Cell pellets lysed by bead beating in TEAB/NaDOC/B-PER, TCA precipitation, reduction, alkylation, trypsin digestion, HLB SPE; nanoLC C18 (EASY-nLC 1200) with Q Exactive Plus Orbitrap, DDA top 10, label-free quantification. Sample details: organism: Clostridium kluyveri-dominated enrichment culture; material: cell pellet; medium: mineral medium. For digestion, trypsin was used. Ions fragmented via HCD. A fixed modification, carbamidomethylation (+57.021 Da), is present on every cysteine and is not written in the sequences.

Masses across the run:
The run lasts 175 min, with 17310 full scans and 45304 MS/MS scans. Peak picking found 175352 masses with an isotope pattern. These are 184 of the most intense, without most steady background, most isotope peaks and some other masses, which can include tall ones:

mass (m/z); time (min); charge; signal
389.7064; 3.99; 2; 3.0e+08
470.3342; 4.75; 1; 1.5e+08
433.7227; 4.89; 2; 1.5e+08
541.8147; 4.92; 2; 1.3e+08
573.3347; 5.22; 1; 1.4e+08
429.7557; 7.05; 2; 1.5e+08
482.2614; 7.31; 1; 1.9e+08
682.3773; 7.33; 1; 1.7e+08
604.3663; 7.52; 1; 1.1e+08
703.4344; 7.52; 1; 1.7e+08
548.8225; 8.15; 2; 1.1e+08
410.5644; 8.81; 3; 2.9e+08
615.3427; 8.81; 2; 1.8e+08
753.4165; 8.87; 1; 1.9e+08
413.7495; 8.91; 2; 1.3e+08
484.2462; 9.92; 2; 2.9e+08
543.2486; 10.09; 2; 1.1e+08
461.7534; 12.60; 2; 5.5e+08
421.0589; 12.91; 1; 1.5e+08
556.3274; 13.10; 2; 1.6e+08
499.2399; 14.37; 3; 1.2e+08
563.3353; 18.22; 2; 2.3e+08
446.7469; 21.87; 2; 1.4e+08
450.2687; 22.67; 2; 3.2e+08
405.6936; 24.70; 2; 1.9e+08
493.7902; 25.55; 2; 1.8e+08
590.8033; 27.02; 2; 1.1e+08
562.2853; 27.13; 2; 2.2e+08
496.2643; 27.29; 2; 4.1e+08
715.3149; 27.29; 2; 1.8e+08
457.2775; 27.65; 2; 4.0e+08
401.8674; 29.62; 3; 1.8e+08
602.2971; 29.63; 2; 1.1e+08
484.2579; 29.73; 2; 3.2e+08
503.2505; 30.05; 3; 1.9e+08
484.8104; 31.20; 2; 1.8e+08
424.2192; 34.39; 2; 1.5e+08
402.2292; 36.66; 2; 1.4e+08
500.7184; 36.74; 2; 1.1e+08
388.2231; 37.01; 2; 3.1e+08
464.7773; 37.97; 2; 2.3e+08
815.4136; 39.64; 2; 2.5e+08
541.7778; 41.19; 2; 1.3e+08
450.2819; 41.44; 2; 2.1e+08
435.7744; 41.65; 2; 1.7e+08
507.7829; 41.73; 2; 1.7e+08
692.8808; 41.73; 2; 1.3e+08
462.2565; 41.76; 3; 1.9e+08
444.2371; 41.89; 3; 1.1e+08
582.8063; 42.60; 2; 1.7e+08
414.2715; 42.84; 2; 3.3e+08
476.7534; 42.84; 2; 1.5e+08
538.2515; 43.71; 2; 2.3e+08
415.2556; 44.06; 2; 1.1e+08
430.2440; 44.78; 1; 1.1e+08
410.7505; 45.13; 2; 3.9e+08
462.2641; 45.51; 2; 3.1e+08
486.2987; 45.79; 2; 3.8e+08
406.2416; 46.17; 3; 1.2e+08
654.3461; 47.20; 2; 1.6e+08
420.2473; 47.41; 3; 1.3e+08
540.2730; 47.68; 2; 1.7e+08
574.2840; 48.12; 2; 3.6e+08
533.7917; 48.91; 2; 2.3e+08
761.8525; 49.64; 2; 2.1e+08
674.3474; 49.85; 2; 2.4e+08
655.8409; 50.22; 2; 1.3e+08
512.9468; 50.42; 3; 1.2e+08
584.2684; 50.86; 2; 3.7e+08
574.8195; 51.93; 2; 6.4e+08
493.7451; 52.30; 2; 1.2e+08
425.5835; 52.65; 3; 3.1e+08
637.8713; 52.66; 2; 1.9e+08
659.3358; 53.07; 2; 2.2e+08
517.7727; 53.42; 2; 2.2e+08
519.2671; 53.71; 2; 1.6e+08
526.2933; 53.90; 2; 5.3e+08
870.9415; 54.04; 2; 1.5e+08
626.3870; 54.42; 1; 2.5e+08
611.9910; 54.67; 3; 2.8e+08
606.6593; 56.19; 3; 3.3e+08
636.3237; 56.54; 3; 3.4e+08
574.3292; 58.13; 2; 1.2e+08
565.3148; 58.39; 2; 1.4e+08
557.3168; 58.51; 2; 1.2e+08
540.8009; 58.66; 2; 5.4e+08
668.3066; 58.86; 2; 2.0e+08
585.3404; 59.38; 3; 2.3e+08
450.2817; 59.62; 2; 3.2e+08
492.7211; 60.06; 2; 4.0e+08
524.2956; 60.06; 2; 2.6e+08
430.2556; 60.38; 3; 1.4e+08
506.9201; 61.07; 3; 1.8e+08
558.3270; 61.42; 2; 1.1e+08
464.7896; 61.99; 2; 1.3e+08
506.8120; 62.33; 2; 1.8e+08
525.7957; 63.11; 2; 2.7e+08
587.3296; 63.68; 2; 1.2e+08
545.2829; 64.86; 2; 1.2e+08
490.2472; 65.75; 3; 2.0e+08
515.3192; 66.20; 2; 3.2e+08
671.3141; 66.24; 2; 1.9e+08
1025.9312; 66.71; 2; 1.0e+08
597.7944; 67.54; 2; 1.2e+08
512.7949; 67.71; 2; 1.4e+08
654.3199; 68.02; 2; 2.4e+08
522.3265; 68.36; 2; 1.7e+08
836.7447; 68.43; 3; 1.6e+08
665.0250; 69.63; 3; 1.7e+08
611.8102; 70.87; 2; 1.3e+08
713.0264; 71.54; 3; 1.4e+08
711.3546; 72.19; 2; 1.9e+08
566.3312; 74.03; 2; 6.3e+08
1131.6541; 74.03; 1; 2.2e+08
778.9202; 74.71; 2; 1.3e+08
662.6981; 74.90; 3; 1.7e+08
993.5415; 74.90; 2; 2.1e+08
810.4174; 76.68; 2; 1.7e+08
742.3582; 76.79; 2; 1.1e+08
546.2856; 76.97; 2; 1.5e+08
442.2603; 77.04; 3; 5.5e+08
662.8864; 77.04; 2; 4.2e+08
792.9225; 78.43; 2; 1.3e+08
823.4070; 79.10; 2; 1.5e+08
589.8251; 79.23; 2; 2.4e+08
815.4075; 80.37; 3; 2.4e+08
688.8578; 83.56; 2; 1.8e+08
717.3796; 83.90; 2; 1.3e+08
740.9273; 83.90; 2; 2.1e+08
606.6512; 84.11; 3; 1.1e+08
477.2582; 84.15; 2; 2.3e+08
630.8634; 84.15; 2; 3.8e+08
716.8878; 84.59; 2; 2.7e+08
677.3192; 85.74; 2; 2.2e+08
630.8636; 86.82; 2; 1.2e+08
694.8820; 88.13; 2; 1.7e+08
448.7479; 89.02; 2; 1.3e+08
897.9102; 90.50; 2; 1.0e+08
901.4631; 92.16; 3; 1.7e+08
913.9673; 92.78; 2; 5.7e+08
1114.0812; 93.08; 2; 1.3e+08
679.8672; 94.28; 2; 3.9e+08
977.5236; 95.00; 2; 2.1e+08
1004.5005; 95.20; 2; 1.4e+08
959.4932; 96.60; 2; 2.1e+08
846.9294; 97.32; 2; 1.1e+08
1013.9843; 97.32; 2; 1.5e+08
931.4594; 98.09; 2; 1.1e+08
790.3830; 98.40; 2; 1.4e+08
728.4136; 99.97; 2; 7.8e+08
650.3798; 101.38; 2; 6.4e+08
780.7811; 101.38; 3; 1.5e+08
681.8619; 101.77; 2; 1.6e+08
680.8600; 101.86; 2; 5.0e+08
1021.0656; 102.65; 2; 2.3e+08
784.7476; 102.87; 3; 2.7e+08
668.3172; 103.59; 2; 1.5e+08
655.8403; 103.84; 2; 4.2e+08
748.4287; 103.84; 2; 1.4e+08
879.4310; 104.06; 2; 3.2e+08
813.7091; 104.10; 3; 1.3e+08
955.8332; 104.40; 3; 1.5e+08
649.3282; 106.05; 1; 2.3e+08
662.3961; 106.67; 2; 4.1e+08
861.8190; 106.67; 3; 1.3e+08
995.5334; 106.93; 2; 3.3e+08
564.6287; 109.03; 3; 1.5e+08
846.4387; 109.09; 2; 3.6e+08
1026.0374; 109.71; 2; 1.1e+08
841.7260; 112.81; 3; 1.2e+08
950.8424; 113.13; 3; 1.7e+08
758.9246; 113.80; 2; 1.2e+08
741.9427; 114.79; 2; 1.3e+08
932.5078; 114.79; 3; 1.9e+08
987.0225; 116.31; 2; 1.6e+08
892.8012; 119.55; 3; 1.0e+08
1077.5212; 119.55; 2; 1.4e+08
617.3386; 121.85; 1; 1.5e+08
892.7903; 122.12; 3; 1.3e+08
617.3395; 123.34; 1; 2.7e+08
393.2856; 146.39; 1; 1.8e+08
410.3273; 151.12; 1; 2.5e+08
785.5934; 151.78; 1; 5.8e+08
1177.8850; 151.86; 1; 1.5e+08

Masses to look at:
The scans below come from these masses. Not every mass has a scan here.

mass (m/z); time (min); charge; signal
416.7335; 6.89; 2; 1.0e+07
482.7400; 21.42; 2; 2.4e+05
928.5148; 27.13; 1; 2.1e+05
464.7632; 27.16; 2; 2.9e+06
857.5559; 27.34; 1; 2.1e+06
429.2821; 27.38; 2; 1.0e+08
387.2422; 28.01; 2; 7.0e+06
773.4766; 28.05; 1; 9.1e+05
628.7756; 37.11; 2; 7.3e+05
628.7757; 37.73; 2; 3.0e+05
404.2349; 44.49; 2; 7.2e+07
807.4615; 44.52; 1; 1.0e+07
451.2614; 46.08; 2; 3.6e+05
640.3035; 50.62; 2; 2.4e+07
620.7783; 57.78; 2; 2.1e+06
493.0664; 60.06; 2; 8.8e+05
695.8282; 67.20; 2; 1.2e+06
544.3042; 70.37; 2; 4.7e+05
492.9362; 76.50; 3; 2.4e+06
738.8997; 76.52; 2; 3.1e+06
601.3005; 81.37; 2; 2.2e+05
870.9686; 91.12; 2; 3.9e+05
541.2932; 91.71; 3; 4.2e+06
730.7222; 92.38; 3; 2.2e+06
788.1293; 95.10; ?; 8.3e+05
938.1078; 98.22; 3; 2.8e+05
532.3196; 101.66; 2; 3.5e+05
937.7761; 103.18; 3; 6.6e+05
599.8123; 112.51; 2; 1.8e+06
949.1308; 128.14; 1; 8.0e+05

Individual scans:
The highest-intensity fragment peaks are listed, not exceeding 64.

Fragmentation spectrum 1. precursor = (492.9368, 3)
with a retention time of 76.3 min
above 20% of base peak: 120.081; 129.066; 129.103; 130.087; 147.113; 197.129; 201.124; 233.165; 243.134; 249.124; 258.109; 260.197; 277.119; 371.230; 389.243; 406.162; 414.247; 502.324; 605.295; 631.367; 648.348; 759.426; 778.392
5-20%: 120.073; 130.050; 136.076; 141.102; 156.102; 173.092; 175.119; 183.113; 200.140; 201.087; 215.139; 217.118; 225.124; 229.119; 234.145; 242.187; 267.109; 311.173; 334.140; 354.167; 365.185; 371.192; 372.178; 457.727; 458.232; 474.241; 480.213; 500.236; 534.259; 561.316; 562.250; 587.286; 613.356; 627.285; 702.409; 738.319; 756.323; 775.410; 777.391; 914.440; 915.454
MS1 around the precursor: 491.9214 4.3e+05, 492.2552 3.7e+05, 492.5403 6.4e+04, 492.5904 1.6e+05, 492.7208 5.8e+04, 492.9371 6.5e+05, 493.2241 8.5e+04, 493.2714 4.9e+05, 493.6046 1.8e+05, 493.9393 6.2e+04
Sequences that fit:
1. AKFEEIGAEIELK (secure)
What each peak is:
* 120.08 = imm F
* 129.10 = y1-H2O
* 759.43 = y7
* 260.20 = y2
* 147.11 = y1
* 631.37 = y5
* 502.32 = y4
* 277.12 = internal FE
* 371.23 = y3-H2O
* 406.16 = internal FEE
* 605.30 = b5
* 130.09 = y1-NH3
* 243.13 = internal EI
* 129.07 = internal GA
* 258.11 = internal GAE
* 389.24 = y3
* 249.12 = internal FE-CO
* 215.14 = internal EI-CO
* 372.18 = internal EEI
* 702.41 = y6
* 613.36 = y5-H2O
* 225.12 = internal EI-H2O
* 200.14 = b2
* 183.11 = b2-NH3
* 587.29 = b5-H2O
* 201.09 = internal AE
* 371.19 = internal EIGA
* 173.09 = internal AE-CO
* 354.17 = internal EEI-H2O
* 242.19 = y2-H2O
* 534.26 = internal KFEE

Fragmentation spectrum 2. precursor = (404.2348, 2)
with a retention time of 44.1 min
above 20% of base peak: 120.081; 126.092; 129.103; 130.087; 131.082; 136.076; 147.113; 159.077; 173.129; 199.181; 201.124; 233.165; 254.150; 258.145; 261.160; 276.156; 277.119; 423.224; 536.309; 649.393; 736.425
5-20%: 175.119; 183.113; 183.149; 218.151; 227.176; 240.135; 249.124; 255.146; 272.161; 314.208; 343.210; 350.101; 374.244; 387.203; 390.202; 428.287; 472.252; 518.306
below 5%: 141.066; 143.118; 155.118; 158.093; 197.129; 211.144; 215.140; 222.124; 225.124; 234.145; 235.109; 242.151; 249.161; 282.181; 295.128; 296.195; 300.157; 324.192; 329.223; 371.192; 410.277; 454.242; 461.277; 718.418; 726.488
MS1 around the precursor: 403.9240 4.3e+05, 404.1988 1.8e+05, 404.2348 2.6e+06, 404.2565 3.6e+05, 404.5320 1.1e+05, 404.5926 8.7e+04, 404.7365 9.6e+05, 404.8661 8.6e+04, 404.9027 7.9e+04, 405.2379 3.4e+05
Sequences that fit:
1. ASLIFEK (secure)
What each peak is:
* 423.22 = y3
* 536.31 = y4
* 147.11 = y1
* 129.10 = y1-H2O
* 120.08 = imm F
* 258.15 = y2-H2O
* 276.16 = y2
* 131.08 = a2
* 173.13 = internal SL-CO
* 199.18 = internal LI-CO
* 130.09 = y1-NH3
* 649.39 = y5
* 201.12 = internal SL
* 159.08 = b2
* 736.43 = y6
* 254.15 = b3-H2O
* 277.12 = internal FE
* 233.17 = internal IF-CO
* 261.16 = internal IF
* 249.12 = internal FE-CO
* 227.18 = internal LI
* 314.21 = internal SLI
* 374.24 = internal LIF
* 272.16 = b3
* 183.11 = internal SL-H2O
* 390.20 = internal IFE
* 296.20 = internal SLI-H2O
* 141.07 = b2-H2O
* 461.28 = internal SLIF
* 718.42 = y6-H2O

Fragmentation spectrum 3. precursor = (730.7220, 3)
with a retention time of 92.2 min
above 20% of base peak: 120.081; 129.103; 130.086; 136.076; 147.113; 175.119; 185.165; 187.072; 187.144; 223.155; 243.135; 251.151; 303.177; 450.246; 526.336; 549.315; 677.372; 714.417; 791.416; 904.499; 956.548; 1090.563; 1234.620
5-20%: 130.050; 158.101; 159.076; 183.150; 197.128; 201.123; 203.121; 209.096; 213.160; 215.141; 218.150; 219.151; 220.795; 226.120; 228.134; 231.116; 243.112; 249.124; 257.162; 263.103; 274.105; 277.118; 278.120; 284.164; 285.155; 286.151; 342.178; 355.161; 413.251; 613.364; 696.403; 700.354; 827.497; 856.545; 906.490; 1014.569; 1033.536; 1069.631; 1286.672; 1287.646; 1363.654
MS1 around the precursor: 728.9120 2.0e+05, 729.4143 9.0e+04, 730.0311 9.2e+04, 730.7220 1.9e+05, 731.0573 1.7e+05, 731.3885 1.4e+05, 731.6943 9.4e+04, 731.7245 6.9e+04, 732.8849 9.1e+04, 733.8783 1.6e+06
Sequences that fit:
1. KQGVISTIEGSGEINQVFQR (secure)
What each peak is:
* 791.42 = y6
* 450.25 = y3
* 549.32 = y4
* 175.12 = y1
* 120.08 = imm F
* 904.50 = y7
* 677.37 = y5
* 1090.56 = y9
* 187.14 = internal TI-CO
* 187.07 = internal EG
* 956.55 = b9
* 714.42 = b7
* 303.18 = y2
* 1234.62 = y11
* 185.17 = internal VI-CO
* 243.14 = internal IE
* 526.34 = b5
* 696.40 = b7-H2O
* 1033.54 = y8
* 1286.67 = b13
* 215.14 = internal TI
* 201.12 = internal IS
* 827.50 = b8
* 285.16 = internal QGV
* 274.11 = internal EGS
* 213.16 = internal VI
* 413.25 = b4
* 286.15 = y2-NH3
* 1363.65 = y12
* 257.16 = b2
* 159.08 = internal EG-CO
* 613.36 = b6
* 197.13 = internal TI-H2O
* 228.13 = internal IN
* 342.18 = internal NQV

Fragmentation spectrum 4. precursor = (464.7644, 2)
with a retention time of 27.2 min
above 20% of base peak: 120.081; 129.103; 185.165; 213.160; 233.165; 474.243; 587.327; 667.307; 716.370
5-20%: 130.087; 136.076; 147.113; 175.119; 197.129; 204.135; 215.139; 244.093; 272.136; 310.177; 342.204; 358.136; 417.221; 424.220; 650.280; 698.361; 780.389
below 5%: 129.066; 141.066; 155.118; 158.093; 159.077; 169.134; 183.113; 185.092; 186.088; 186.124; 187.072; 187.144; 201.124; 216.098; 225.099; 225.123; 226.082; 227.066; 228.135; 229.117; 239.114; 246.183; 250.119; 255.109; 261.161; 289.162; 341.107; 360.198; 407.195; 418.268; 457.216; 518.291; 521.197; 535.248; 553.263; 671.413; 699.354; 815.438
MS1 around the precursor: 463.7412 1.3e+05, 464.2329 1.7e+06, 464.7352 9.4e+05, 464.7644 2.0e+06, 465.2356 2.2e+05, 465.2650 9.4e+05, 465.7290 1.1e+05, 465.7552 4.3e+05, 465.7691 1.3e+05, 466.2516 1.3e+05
Sequences that fit:
1. LVELGGANR (secure)
What each peak is:
* 185.17 = a2
* 716.37 = y7
* 474.24 = y5
* 213.16 = b2
* 587.33 = y6
* 175.12 = y1
* 417.22 = y4
* 342.20 = b3
* 698.36 = y7-H2O
* 272.14 = y2-NH3
* 815.44 = y8
* 229.12 = internal VE
* 457.22 = y5-NH3
* 201.12 = internal VE-CO
* 360.20 = y3
* 158.09 = y1-NH3
* 228.14 = internal LGG
* 289.16 = y2
* 129.07 = internal GA
* 186.09 = internal AN

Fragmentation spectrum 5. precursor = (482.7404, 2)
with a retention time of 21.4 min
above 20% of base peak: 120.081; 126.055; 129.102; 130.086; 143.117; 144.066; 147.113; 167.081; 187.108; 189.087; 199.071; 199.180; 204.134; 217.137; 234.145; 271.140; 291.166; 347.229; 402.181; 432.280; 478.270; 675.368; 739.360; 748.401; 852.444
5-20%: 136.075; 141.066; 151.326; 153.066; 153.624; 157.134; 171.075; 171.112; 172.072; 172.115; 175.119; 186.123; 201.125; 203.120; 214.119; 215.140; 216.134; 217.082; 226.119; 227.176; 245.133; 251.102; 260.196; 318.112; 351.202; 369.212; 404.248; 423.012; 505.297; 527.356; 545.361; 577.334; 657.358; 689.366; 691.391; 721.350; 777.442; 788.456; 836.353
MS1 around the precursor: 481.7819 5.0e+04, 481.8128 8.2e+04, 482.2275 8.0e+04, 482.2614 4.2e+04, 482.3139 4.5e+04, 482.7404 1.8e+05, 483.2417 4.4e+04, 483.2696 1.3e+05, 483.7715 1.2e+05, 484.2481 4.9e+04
Sequences that fit:
1. DTGNVMISK (secure)
What each peak is:
* 129.10 = y1-H2O
* 189.09 = a2
* 234.15 = y2
* 147.11 = y1
* 130.09 = y1-NH3
* 478.27 = y4
* 748.40 = y7
* 347.23 = y3
* 271.14 = internal GNV
* 402.18 = internal GNVM
* 199.07 = b2-H2O
* 217.08 = b2
* 577.33 = y5
* 216.13 = y2-H2O

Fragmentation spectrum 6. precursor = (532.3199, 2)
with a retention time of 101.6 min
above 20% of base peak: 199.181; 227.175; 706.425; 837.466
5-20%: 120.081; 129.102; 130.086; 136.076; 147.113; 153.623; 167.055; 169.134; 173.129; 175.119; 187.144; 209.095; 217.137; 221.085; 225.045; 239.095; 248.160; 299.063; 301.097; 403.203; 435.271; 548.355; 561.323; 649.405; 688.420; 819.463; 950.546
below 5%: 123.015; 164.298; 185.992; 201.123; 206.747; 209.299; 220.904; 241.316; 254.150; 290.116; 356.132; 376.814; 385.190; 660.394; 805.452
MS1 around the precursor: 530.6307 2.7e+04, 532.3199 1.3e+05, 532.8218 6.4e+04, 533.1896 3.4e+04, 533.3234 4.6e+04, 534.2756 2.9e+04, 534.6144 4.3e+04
Sequences that fit:
1. LIMGTLIFR (secure)
What each peak is:
* 199.18 = a2
* 837.47 = y7
* 706.43 = y6
* 227.18 = b2
* 120.08 = imm F
* 175.12 = y1
* 950.55 = y8
* 403.20 = internal IMGT
* 435.27 = y3
* 649.41 = y5
* 548.36 = y4
* 688.42 = y6-H2O
* 290.12 = internal MGT

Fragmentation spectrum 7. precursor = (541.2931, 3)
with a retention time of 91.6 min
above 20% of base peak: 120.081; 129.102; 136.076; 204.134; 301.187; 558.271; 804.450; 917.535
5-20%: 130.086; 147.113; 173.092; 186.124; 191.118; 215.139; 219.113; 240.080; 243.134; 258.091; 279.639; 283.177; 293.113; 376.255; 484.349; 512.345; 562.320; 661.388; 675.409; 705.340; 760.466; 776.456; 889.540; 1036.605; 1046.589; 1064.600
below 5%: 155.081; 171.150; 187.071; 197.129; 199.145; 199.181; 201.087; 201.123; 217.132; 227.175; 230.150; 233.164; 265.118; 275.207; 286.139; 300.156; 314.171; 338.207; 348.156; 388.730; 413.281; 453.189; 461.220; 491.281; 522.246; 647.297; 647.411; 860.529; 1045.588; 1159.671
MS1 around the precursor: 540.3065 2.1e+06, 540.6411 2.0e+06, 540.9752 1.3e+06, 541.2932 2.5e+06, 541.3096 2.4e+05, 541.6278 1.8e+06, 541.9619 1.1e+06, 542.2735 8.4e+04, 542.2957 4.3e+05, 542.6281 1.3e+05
Sequences that fit: unknown

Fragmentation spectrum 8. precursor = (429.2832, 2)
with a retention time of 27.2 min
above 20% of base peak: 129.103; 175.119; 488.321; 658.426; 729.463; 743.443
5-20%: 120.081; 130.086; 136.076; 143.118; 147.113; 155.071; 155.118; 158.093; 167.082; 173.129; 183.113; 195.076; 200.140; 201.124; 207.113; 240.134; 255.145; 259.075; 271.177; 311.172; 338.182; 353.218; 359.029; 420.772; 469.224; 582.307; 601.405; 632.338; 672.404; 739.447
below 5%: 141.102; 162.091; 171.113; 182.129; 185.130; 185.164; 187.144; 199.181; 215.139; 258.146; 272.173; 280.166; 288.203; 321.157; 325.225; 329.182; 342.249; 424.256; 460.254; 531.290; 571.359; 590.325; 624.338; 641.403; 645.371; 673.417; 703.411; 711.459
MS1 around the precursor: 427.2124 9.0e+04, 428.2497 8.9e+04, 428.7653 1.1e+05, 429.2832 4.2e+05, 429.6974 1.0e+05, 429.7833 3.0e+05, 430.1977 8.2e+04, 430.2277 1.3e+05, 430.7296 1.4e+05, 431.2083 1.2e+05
Sequences that fit:
1. KAGLSILR (secure)
What each peak is:
* 729.46 = y7
* 658.43 = y6
* 175.12 = y1
* 488.32 = y4
* 201.12 = internal LS
* 183.11 = b2-NH3
* 158.09 = y1-NH3
* 271.18 = y2-NH3
* 173.13 = internal LS-CO
* 143.12 = internal GL-CO
* 240.13 = b3-NH3
* 601.41 = y5
* 200.14 = b2
* 420.77 = precursor-NH3^2
* 353.22 = b4-NH3
* 288.20 = y2
* 641.40 = y6-NH3
* 329.18 = internal AGLS
* 171.11 = internal GL
* 182.13 = b2-H2O
* 711.46 = y7-H2O
* 258.15 = internal GLS

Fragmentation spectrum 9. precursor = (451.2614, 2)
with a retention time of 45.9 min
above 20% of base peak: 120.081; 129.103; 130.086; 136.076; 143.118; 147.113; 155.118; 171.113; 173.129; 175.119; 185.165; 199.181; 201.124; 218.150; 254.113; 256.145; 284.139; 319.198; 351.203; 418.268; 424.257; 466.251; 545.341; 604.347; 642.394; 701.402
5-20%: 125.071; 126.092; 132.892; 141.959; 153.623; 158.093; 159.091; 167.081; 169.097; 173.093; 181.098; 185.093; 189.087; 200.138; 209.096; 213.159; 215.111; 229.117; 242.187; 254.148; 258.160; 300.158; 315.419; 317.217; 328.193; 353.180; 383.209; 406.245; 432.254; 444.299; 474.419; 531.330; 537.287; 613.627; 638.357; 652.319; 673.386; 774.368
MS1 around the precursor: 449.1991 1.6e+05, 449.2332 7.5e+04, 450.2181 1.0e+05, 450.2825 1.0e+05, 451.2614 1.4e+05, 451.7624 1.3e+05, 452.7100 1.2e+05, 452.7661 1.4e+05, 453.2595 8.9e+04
Sequences that fit:
1. LSPWVTAK (secure)
What each peak is:
* 129.10 = y1-H2O
* 173.13 = a2
* 147.11 = y1
* 201.12 = b2
* 604.35 = y5
* 418.27 = y4
* 319.20 = y3
* 351.20 = y6^2
* 130.09 = y1-NH3
* 218.15 = y2
* 466.25 = b4-H2O
* 701.40 = y6
* 383.21 = internal PWV
* 159.09 = imm W
* 200.14 = y2-H2O

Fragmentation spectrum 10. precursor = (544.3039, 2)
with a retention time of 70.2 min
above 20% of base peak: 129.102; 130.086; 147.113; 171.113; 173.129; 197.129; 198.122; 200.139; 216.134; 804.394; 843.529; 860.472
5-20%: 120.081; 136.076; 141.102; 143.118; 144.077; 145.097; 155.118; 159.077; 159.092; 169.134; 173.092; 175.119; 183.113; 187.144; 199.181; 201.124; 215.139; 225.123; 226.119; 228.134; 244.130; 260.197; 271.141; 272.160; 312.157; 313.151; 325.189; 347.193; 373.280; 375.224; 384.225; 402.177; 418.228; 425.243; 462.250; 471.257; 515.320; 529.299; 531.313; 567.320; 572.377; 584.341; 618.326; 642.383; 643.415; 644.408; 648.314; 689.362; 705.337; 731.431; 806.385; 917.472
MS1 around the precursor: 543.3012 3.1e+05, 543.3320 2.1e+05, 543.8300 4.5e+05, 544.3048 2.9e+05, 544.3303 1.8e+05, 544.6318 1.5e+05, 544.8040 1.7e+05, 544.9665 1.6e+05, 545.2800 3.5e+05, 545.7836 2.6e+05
Sequences that fit:
1. NIESIIAAEK (secure)
What each peak is:
* 200.14 = a2
* 129.10 = y1-H2O
* 147.11 = y1
* 130.09 = y1-NH3
* 860.47 = y8
* 418.23 = y4
* 531.31 = y5
* 731.43 = y7
* 228.13 = b2
* 347.19 = y3

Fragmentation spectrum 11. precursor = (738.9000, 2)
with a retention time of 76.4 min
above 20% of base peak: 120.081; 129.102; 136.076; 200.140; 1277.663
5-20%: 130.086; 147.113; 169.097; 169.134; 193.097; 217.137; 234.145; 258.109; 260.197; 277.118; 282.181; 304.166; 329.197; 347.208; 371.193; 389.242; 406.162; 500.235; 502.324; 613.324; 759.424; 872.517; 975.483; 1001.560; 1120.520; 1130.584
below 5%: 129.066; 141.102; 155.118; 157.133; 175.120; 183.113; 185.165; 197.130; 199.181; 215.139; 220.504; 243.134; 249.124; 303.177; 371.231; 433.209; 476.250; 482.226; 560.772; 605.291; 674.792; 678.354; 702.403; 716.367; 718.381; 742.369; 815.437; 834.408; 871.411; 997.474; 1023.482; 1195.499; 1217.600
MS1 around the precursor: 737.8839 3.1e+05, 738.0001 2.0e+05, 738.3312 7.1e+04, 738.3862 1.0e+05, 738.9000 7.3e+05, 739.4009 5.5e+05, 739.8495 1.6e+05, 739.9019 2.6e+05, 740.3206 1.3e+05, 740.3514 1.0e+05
The same neutral mass as scan 1, in a different charge state and at about the same time. Shared peaks include that scan's b2, b5, y1, y2, y3, y4, y6 and y7.
Sequences that fit:
1. AKFEEIGAEIELK (secure)
What each peak is:
* 129.10 = y1-H2O
* 200.14 = b2
* 1277.66 = y11
* 120.08 = imm F
* 759.42 = y7
* 147.11 = y1
* 1001.56 = y9
* 260.20 = y2
* 130.09 = y1-NH3
* 347.21 = b3
* 872.52 = y8
* 502.32 = y4
* 1130.58 = y10
* 277.12 = internal FE
* 406.16 = internal FEE
* 975.48 = b9
* 389.24 = y3
* 371.19 = internal EIGA
* 258.11 = internal GAE
* 329.20 = b3-H2O
* 718.38 = b6
* 371.23 = y3-H2O
* 605.29 = b5
* 183.11 = b2-NH3
* 476.25 = b4
* 243.13 = internal EI
* 249.12 = internal FE-CO
* 129.07 = internal GA
* 215.14 = internal EI-CO
* 702.40 = y6
* 1217.60 = b11

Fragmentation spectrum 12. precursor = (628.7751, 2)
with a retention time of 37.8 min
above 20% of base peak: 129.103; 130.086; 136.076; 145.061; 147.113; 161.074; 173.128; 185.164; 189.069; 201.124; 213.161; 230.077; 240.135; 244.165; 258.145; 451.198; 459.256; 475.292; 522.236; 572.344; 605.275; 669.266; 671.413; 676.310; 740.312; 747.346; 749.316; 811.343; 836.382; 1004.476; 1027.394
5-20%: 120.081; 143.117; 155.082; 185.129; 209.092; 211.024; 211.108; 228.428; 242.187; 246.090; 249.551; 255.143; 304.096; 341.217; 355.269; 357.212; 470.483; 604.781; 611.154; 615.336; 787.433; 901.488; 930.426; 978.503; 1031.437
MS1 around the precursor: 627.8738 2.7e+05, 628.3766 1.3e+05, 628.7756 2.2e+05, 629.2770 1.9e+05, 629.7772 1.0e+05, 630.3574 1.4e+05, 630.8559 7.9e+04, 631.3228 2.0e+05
Sequences that fit:
1. GMGSLAAM[Oxidation]ACGSK (secure)
What each peak is:
* 129.10 = y1-H2O
* 189.07 = b2
* 676.31 = y7-CH4SO
* 147.11 = y1
* 747.35 = y8-CH4SO
* 161.07 = a2
* 258.15 = internal GSL
* 811.34 = y8
* 740.31 = y7
* 522.24 = y5
* 240.14 = internal GSL-H2O
* 451.20 = y4
* 669.27 = y6
* 130.09 = y1-NH3
* 605.28 = y6-CH4SO
* 246.09 = b3

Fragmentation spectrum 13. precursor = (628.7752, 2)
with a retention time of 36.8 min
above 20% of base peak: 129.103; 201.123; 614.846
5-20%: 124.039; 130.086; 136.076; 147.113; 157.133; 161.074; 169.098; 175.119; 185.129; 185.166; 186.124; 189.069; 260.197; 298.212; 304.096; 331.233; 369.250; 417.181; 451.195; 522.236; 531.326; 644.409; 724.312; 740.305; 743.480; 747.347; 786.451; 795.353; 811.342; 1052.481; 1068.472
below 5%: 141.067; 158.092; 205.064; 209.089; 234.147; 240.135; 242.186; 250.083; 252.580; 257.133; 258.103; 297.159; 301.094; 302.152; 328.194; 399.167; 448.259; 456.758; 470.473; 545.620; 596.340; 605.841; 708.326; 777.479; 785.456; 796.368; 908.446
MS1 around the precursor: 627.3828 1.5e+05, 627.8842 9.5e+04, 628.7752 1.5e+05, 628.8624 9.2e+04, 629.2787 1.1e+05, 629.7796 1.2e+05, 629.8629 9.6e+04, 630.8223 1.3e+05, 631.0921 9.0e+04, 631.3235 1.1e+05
The same precursor as scan 12. A modification may sit on another residue here, which would move the fragments between the two sites. Shared peaks include scan 12's y1, y4 and y5.
Sequences that fit:
1. GM[Oxidation]GSLAAMACGSK (favoured)
2. GMGSLAAM[Oxidation]ACGSK (outside chance)
The site of the modification is ambiguous.
What each peak is, assuming the first:
* 129.10 = y1-H2O
* 451.20 = y4
* 724.31 = y7
* 795.35 = y8
* 147.11 = y1
* 1052.48 = y11
* 522.24 = y5
* 130.09 = y1-NH3
* 205.06 = b2
* 908.45 = y9
* 141.07 = b2-CH4SO
* 234.15 = y2

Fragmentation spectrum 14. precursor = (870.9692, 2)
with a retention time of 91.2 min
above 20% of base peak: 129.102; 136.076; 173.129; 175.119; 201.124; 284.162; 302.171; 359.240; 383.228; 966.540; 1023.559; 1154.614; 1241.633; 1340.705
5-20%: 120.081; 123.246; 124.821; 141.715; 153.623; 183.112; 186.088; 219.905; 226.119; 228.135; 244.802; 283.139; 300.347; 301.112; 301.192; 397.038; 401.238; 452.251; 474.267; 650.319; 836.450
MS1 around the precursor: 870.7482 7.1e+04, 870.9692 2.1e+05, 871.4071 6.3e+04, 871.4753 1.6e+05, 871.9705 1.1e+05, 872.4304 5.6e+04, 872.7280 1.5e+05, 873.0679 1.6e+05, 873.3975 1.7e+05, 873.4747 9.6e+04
Sequences that fit:
1. TVTVVSMGPPQAVDALR (secure)
What each peak is:
* 1023.56 = y10
* 966.54 = y9
* 1241.63 = y12
* 383.23 = b4-H2O
* 284.16 = b3-H2O
* 201.12 = b2
* 173.13 = a2
* 359.24 = y3
* 1154.61 = y11
* 1340.71 = y13
* 302.17 = b3
* 175.12 = y1
* 183.11 = b2-H2O
* 226.12 = internal PQ
* 401.24 = b4
* 474.27 = y4

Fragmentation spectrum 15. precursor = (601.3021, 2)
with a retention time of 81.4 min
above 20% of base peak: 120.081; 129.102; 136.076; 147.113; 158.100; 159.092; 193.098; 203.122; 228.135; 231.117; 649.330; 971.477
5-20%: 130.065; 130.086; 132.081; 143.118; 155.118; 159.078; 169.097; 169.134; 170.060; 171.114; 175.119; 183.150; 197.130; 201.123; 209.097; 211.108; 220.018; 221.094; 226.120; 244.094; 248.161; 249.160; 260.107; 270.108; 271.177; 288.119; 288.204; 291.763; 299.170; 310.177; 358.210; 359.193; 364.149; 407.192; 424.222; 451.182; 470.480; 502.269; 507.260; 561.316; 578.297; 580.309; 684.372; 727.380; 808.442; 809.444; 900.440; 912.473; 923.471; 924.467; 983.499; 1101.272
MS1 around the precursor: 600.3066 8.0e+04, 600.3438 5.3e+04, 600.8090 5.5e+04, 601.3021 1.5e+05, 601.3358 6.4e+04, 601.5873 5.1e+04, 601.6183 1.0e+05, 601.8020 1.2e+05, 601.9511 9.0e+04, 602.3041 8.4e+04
Sequences that fit:
1. MVASEFLNYK (secure)
What each peak is:
* 203.12 = a2
* 136.08 = imm Y
* 129.10 = y1-H2O
* 971.48 = y8
* 147.11 = y1
* 120.08 = imm F
* 231.12 = b2
* 130.09 = y1-NH3
* 900.44 = y7
* 310.18 = y2
* 424.22 = y3
* 684.37 = y5
* 270.11 = internal ASE-H2O
* 407.19 = y3-NH3
* 288.12 = internal ASE
* 364.15 = internal SEF

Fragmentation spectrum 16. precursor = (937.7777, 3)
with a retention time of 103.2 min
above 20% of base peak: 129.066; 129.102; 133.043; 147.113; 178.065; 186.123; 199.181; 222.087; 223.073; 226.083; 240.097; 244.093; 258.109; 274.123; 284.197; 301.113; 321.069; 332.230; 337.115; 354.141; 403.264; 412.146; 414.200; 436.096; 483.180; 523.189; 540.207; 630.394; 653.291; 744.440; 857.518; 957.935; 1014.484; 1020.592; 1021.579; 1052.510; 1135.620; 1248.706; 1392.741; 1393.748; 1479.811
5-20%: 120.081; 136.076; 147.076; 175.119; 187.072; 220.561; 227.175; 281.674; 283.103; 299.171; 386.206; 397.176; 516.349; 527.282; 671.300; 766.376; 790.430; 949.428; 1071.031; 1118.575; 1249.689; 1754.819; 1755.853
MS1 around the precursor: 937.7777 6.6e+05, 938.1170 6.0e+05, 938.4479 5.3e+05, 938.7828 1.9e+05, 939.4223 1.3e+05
Sequences that fit:
1. EQNEGLIICCDSGSIDYLNNLAGKK (secure)
What each peak is:
* 301.11 = internal NEG
* 354.14 = b3-H2O
* 129.07 = internal AG
* 240.10 = b2-H2O
* 244.09 = internal NE
* 1020.59 = y9
* 1135.62 = y10
* 403.26 = y4
* 744.44 = y7
* 540.21 = b5-H2O
* 857.52 = y8
* 129.10 = y1-H2O
* 226.08 = internal NE-H2O
* 414.20 = internal NEGL
* 957.94 = y17^2
* 332.23 = y3
* 1014.48 = y18^2
* 284.20 = internal GLI
* 321.07 = internal CC
* 653.29 = b6-H2O
* 133.04 = imm C(cam)
* 147.11 = y1
* 1248.71 = y11
* 483.18 = b4-H2O
* 436.10 = internal CCD
* 258.11 = b2
* 630.39 = y6
* 186.12 = internal GK
* 1393.75 = y13 iso1
* 1392.74 = y13
* 199.18 = internal LI-CO
* 274.12 = internal IC
* 1754.82 = y16
* 136.08 = imm Y
* 283.10 = internal NEG-H2O
* 1118.58 = y10-NH3
* 516.35 = y5
* 187.07 = internal EG
* 227.18 = internal LI
* 671.30 = b6
* 949.43 = y17-NH3^2
* 1071.03 = y19^2
* 766.38 = b7-H2O
* 299.17 = internal NLA

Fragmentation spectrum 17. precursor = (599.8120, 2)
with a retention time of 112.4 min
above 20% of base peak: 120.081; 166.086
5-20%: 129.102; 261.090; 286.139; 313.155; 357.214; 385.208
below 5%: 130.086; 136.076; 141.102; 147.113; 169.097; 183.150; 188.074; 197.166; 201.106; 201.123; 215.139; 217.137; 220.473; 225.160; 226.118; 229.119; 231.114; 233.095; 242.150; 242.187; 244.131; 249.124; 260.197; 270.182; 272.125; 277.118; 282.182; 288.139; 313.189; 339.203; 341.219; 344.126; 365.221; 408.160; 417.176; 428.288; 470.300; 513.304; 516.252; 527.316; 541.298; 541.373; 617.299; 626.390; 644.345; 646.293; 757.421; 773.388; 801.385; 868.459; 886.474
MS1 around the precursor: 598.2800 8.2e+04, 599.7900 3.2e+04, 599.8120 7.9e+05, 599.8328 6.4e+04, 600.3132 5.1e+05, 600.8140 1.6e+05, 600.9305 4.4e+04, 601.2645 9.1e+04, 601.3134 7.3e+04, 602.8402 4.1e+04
Sequences that fit:
1. LKDLGVMEFF (secure)
What each peak is:
* 120.08 = imm F
* 166.09 = y1
* 313.16 = y2
* 261.09 = internal ME
* 385.21 = internal DLGV
* 357.21 = b3
* 286.14 = internal DLG
* 886.47 = b8
* 626.39 = b6
* 249.12 = internal EF-CO
* 201.12 = internal DL-CO
* 242.19 = b2
* 233.10 = internal ME-CO
* 408.16 = internal MEF
* 229.12 = internal DL
* 244.13 = internal KD
* 757.42 = b7
* 270.18 = internal LGV
* 868.46 = b8-H2O
* 288.14 = internal GVM
* 339.20 = b3-H2O
* 225.16 = b2-NH3
* 277.12 = internal EF
* 527.32 = b5
* 470.30 = b4

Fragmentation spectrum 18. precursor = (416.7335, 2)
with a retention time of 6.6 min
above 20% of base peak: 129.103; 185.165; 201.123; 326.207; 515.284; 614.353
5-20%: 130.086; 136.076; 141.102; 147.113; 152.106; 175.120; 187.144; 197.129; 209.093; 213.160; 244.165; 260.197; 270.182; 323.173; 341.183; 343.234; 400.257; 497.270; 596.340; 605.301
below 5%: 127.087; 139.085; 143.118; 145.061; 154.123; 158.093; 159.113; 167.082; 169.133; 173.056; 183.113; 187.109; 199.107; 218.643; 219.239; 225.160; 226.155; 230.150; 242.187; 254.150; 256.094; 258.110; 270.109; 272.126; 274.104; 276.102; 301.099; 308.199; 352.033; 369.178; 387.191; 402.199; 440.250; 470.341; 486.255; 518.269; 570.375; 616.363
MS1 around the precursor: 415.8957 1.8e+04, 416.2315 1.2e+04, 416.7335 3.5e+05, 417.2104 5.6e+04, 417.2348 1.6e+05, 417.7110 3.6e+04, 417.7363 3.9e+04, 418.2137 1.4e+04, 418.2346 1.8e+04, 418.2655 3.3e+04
Sequences that fit: not identified

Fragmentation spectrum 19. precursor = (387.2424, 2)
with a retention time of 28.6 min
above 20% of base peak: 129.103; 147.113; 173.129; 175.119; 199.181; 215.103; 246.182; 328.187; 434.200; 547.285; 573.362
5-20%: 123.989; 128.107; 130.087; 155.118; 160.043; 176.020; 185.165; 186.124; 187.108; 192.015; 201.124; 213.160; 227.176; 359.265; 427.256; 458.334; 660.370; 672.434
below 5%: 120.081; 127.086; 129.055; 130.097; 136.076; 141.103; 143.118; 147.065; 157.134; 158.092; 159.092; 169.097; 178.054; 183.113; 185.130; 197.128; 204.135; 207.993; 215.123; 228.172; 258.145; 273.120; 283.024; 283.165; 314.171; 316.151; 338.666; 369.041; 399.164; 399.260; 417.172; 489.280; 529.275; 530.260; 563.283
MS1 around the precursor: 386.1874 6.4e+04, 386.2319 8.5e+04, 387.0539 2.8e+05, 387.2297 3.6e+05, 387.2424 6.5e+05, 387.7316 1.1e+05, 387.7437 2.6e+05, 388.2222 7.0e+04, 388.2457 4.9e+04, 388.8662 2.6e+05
Sequences that fit:
1. TVDVLVK (secure)
What each peak is:
* 173.13 = a2
* 328.19 = internal DVL
* 573.36 = y5
* 129.10 = y1-H2O
* 147.11 = y1
* 246.18 = y2
* 130.09 = y1-NH3
* 201.12 = b2
* 359.27 = y3
* 458.33 = y4
* 427.26 = internal VDVL
* 672.43 = y6
* 314.17 = internal VDV
* 228.17 = y2-H2O
* 316.15 = b3
* 183.11 = b2-H2O

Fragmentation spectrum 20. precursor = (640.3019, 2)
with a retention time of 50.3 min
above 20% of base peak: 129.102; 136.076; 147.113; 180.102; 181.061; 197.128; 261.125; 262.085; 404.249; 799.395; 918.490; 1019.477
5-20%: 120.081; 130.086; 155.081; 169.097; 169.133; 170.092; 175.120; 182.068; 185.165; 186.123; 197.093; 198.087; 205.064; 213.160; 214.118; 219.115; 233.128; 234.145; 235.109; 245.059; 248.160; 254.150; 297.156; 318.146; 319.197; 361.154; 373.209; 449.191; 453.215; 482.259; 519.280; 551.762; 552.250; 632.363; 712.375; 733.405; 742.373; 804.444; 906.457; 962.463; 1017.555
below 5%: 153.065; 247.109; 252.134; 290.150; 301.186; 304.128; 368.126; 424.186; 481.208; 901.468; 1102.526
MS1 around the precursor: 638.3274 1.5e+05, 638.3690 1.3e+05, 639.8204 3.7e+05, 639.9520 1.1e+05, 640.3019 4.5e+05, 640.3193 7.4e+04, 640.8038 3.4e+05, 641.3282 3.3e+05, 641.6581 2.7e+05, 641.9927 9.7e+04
Sequences that fit:
1. IM[Oxidation]GYGPYYATK (secure)
What each peak is:
* 1019.48 = y9
* 136.08 = imm Y
* 799.40 = y7
* 129.10 = y1-H2O
* 261.13 = b2
* 197.13 = b2-CH4SO
* 147.11 = y1
* 482.26 = y4
* 130.09 = y1-NH3
* 318.15 = b3
* 248.16 = y2
* 742.37 = y6
* 453.22 = a4
* 319.20 = y3
* 233.13 = a2
* 962.46 = y8
* 254.15 = b3-CH4SO
* 424.19 = internal PYY
* 481.21 = b4
* 368.13 = internal M[Oxidation]GY
* 290.15 = a3
* 301.19 = y3-H2O

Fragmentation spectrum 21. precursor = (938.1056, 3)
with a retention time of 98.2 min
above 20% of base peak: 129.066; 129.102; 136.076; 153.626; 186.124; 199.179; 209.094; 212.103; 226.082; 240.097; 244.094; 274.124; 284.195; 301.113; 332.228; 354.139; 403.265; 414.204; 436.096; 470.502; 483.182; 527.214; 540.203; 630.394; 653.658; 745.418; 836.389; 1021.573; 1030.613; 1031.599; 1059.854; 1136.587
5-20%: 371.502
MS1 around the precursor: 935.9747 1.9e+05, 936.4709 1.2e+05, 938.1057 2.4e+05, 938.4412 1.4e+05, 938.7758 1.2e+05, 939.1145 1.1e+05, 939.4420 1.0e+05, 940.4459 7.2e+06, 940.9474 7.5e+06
Against scan 16, this peptide measures about 0.98 Da heavier. The peaks in common include scan 16's y3, y4 and y6. Shifted by that mass: that scan's y7 to 745.42, y9 to 1021.57, y10 to 1136.59.
Sequences that fit:
1. EQNEGLIICCDSGSIDYLN[Deamidated]NLAGKK (probable)
What each peak is:
* 745.42 = y7
* 301.11 = internal NEG
* 630.39 = y6
* 1136.59 = y10
* 129.10 = y1-H2O
* 1021.57 = y9
* 403.27 = y4
* 540.20 = b5-H2O
* 436.10 = internal CCD
* 240.10 = b2-H2O
* 332.23 = y3
* 136.08 = imm Y
* 483.18 = b4-H2O
* 284.20 = internal GLI
* 354.14 = b3-H2O

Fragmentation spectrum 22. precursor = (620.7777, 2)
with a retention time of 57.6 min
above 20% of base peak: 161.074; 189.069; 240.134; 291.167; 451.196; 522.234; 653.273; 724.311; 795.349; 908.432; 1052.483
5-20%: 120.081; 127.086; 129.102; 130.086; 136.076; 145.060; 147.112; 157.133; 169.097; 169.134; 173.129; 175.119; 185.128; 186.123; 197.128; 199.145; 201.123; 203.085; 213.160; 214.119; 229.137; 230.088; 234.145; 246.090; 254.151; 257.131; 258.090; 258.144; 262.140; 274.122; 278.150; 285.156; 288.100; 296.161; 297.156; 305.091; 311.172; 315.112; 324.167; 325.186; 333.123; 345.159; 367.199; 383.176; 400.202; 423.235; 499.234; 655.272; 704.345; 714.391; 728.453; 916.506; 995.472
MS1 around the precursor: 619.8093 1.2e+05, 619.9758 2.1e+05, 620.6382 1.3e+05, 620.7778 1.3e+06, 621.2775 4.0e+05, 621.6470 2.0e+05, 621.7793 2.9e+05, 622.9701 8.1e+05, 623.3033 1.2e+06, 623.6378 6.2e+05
Against scan 12, this peptide measures about 15.99 Da lighter. Recurring here: that scan's b2, b3, y1, y4 and y5. Moved by the same mass: scan 12's y6 to 653.27, y7 to 724.31, y8 to 795.35.
Sequences that fit:
1. GMGSLAAMACGSK (secure)
What each peak is:
* 795.35 = y8
* 724.31 = y7
* 451.20 = y4
* 522.23 = y5
* 161.07 = a2
* 653.27 = y6
* 189.07 = b2
* 1052.48 = y11
* 908.43 = y9
* 291.17 = y3
* 240.13 = internal GSL-H2O
* 129.10 = y1-H2O
* 246.09 = b3
* 173.13 = internal SL-CO
* 147.11 = y1
* 145.06 = internal GS
* 234.15 = y2
* 315.11 = b4-H2O
* 130.09 = y1-NH3
* 274.12 = internal AAM
* 203.09 = internal AM
* 995.47 = y10
* 305.09 = internal CGS
* 185.13 = internal LA
* 258.14 = internal GSL
* 333.12 = b4
* 345.16 = internal AAMA
* 499.23 = b6-H2O
* 201.12 = internal SL
* 157.13 = internal LA-CO

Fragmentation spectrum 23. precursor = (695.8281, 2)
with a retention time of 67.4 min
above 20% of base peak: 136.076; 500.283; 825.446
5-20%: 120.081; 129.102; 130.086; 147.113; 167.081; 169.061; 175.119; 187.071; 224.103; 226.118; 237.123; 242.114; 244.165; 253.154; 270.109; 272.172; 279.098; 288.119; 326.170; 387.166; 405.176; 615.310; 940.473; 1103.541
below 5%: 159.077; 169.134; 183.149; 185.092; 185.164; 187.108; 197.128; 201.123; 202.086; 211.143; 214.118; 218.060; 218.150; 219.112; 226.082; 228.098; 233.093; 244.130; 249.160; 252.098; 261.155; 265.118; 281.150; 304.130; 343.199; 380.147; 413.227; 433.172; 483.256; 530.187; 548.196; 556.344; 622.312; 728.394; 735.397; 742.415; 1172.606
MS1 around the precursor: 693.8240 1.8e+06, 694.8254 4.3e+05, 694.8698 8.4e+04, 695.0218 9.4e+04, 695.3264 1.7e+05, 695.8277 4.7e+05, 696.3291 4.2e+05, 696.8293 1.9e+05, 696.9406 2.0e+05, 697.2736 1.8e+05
Sequences that fit:
1. EGTYDPLDPVER (secure)
What each peak is:
* 500.28 = y4
* 825.45 = y7
* 136.08 = imm Y
* 237.12 = internal TY-CO
* 175.12 = y1
* 940.47 = y8
* 270.11 = b3-H2O
* 615.31 = y5
* 326.17 = internal DPL
* 279.10 = internal YD
* 169.06 = b2-H2O
* 187.07 = b2
* 288.12 = b3
* 1103.54 = y9
* 413.23 = y7^2
* 183.15 = internal PL-CO
* 380.15 = internal TYD
* 197.13 = internal PV
* 483.26 = y4-NH3
* 265.12 = internal TY
* 728.39 = y6
* 548.20 = b5-H2O
* 211.14 = internal PL
* 169.13 = internal PV-CO
* 159.08 = a2
* 433.17 = b4-H2O

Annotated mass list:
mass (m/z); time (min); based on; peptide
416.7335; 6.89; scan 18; no label
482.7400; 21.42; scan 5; DTGNVMISK
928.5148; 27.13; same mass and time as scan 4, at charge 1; LVELGGANR
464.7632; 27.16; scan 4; LVELGGANR
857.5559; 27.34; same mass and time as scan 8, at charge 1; KAGLSILR
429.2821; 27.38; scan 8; KAGLSILR
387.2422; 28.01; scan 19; TVDVLVK
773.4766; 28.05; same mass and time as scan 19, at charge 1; TVDVLVK
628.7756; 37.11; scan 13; GM[Oxidation]GSLAAMACGSK (site uncertain)
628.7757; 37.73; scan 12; GMGSLAAM[Oxidation]ACGSK
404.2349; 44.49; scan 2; ASLIFEK
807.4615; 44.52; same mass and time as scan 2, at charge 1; ASLIFEK
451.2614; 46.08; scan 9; LSPWVTAK
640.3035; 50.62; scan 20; IM[Oxidation]GYGPYYATK
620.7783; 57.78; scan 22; GMGSLAAMACGSK
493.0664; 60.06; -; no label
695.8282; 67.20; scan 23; EGTYDPLDPVER
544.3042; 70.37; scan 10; NIESIIAAEK
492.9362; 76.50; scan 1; AKFEEIGAEIELK
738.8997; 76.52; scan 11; AKFEEIGAEIELK
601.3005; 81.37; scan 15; MVASEFLNYK
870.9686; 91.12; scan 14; TVTVVSMGPPQAVDALR
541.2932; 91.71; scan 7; no label
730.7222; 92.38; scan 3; KQGVISTIEGSGEINQVFQR
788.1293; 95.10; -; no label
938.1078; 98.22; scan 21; EQNEGLIICCDSGSIDYLN[Deamidated]NLAGKK
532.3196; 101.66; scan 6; LIMGTLIFR
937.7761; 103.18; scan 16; EQNEGLIICCDSGSIDYLNNLAGKK
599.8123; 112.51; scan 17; LKDLGVMEFF
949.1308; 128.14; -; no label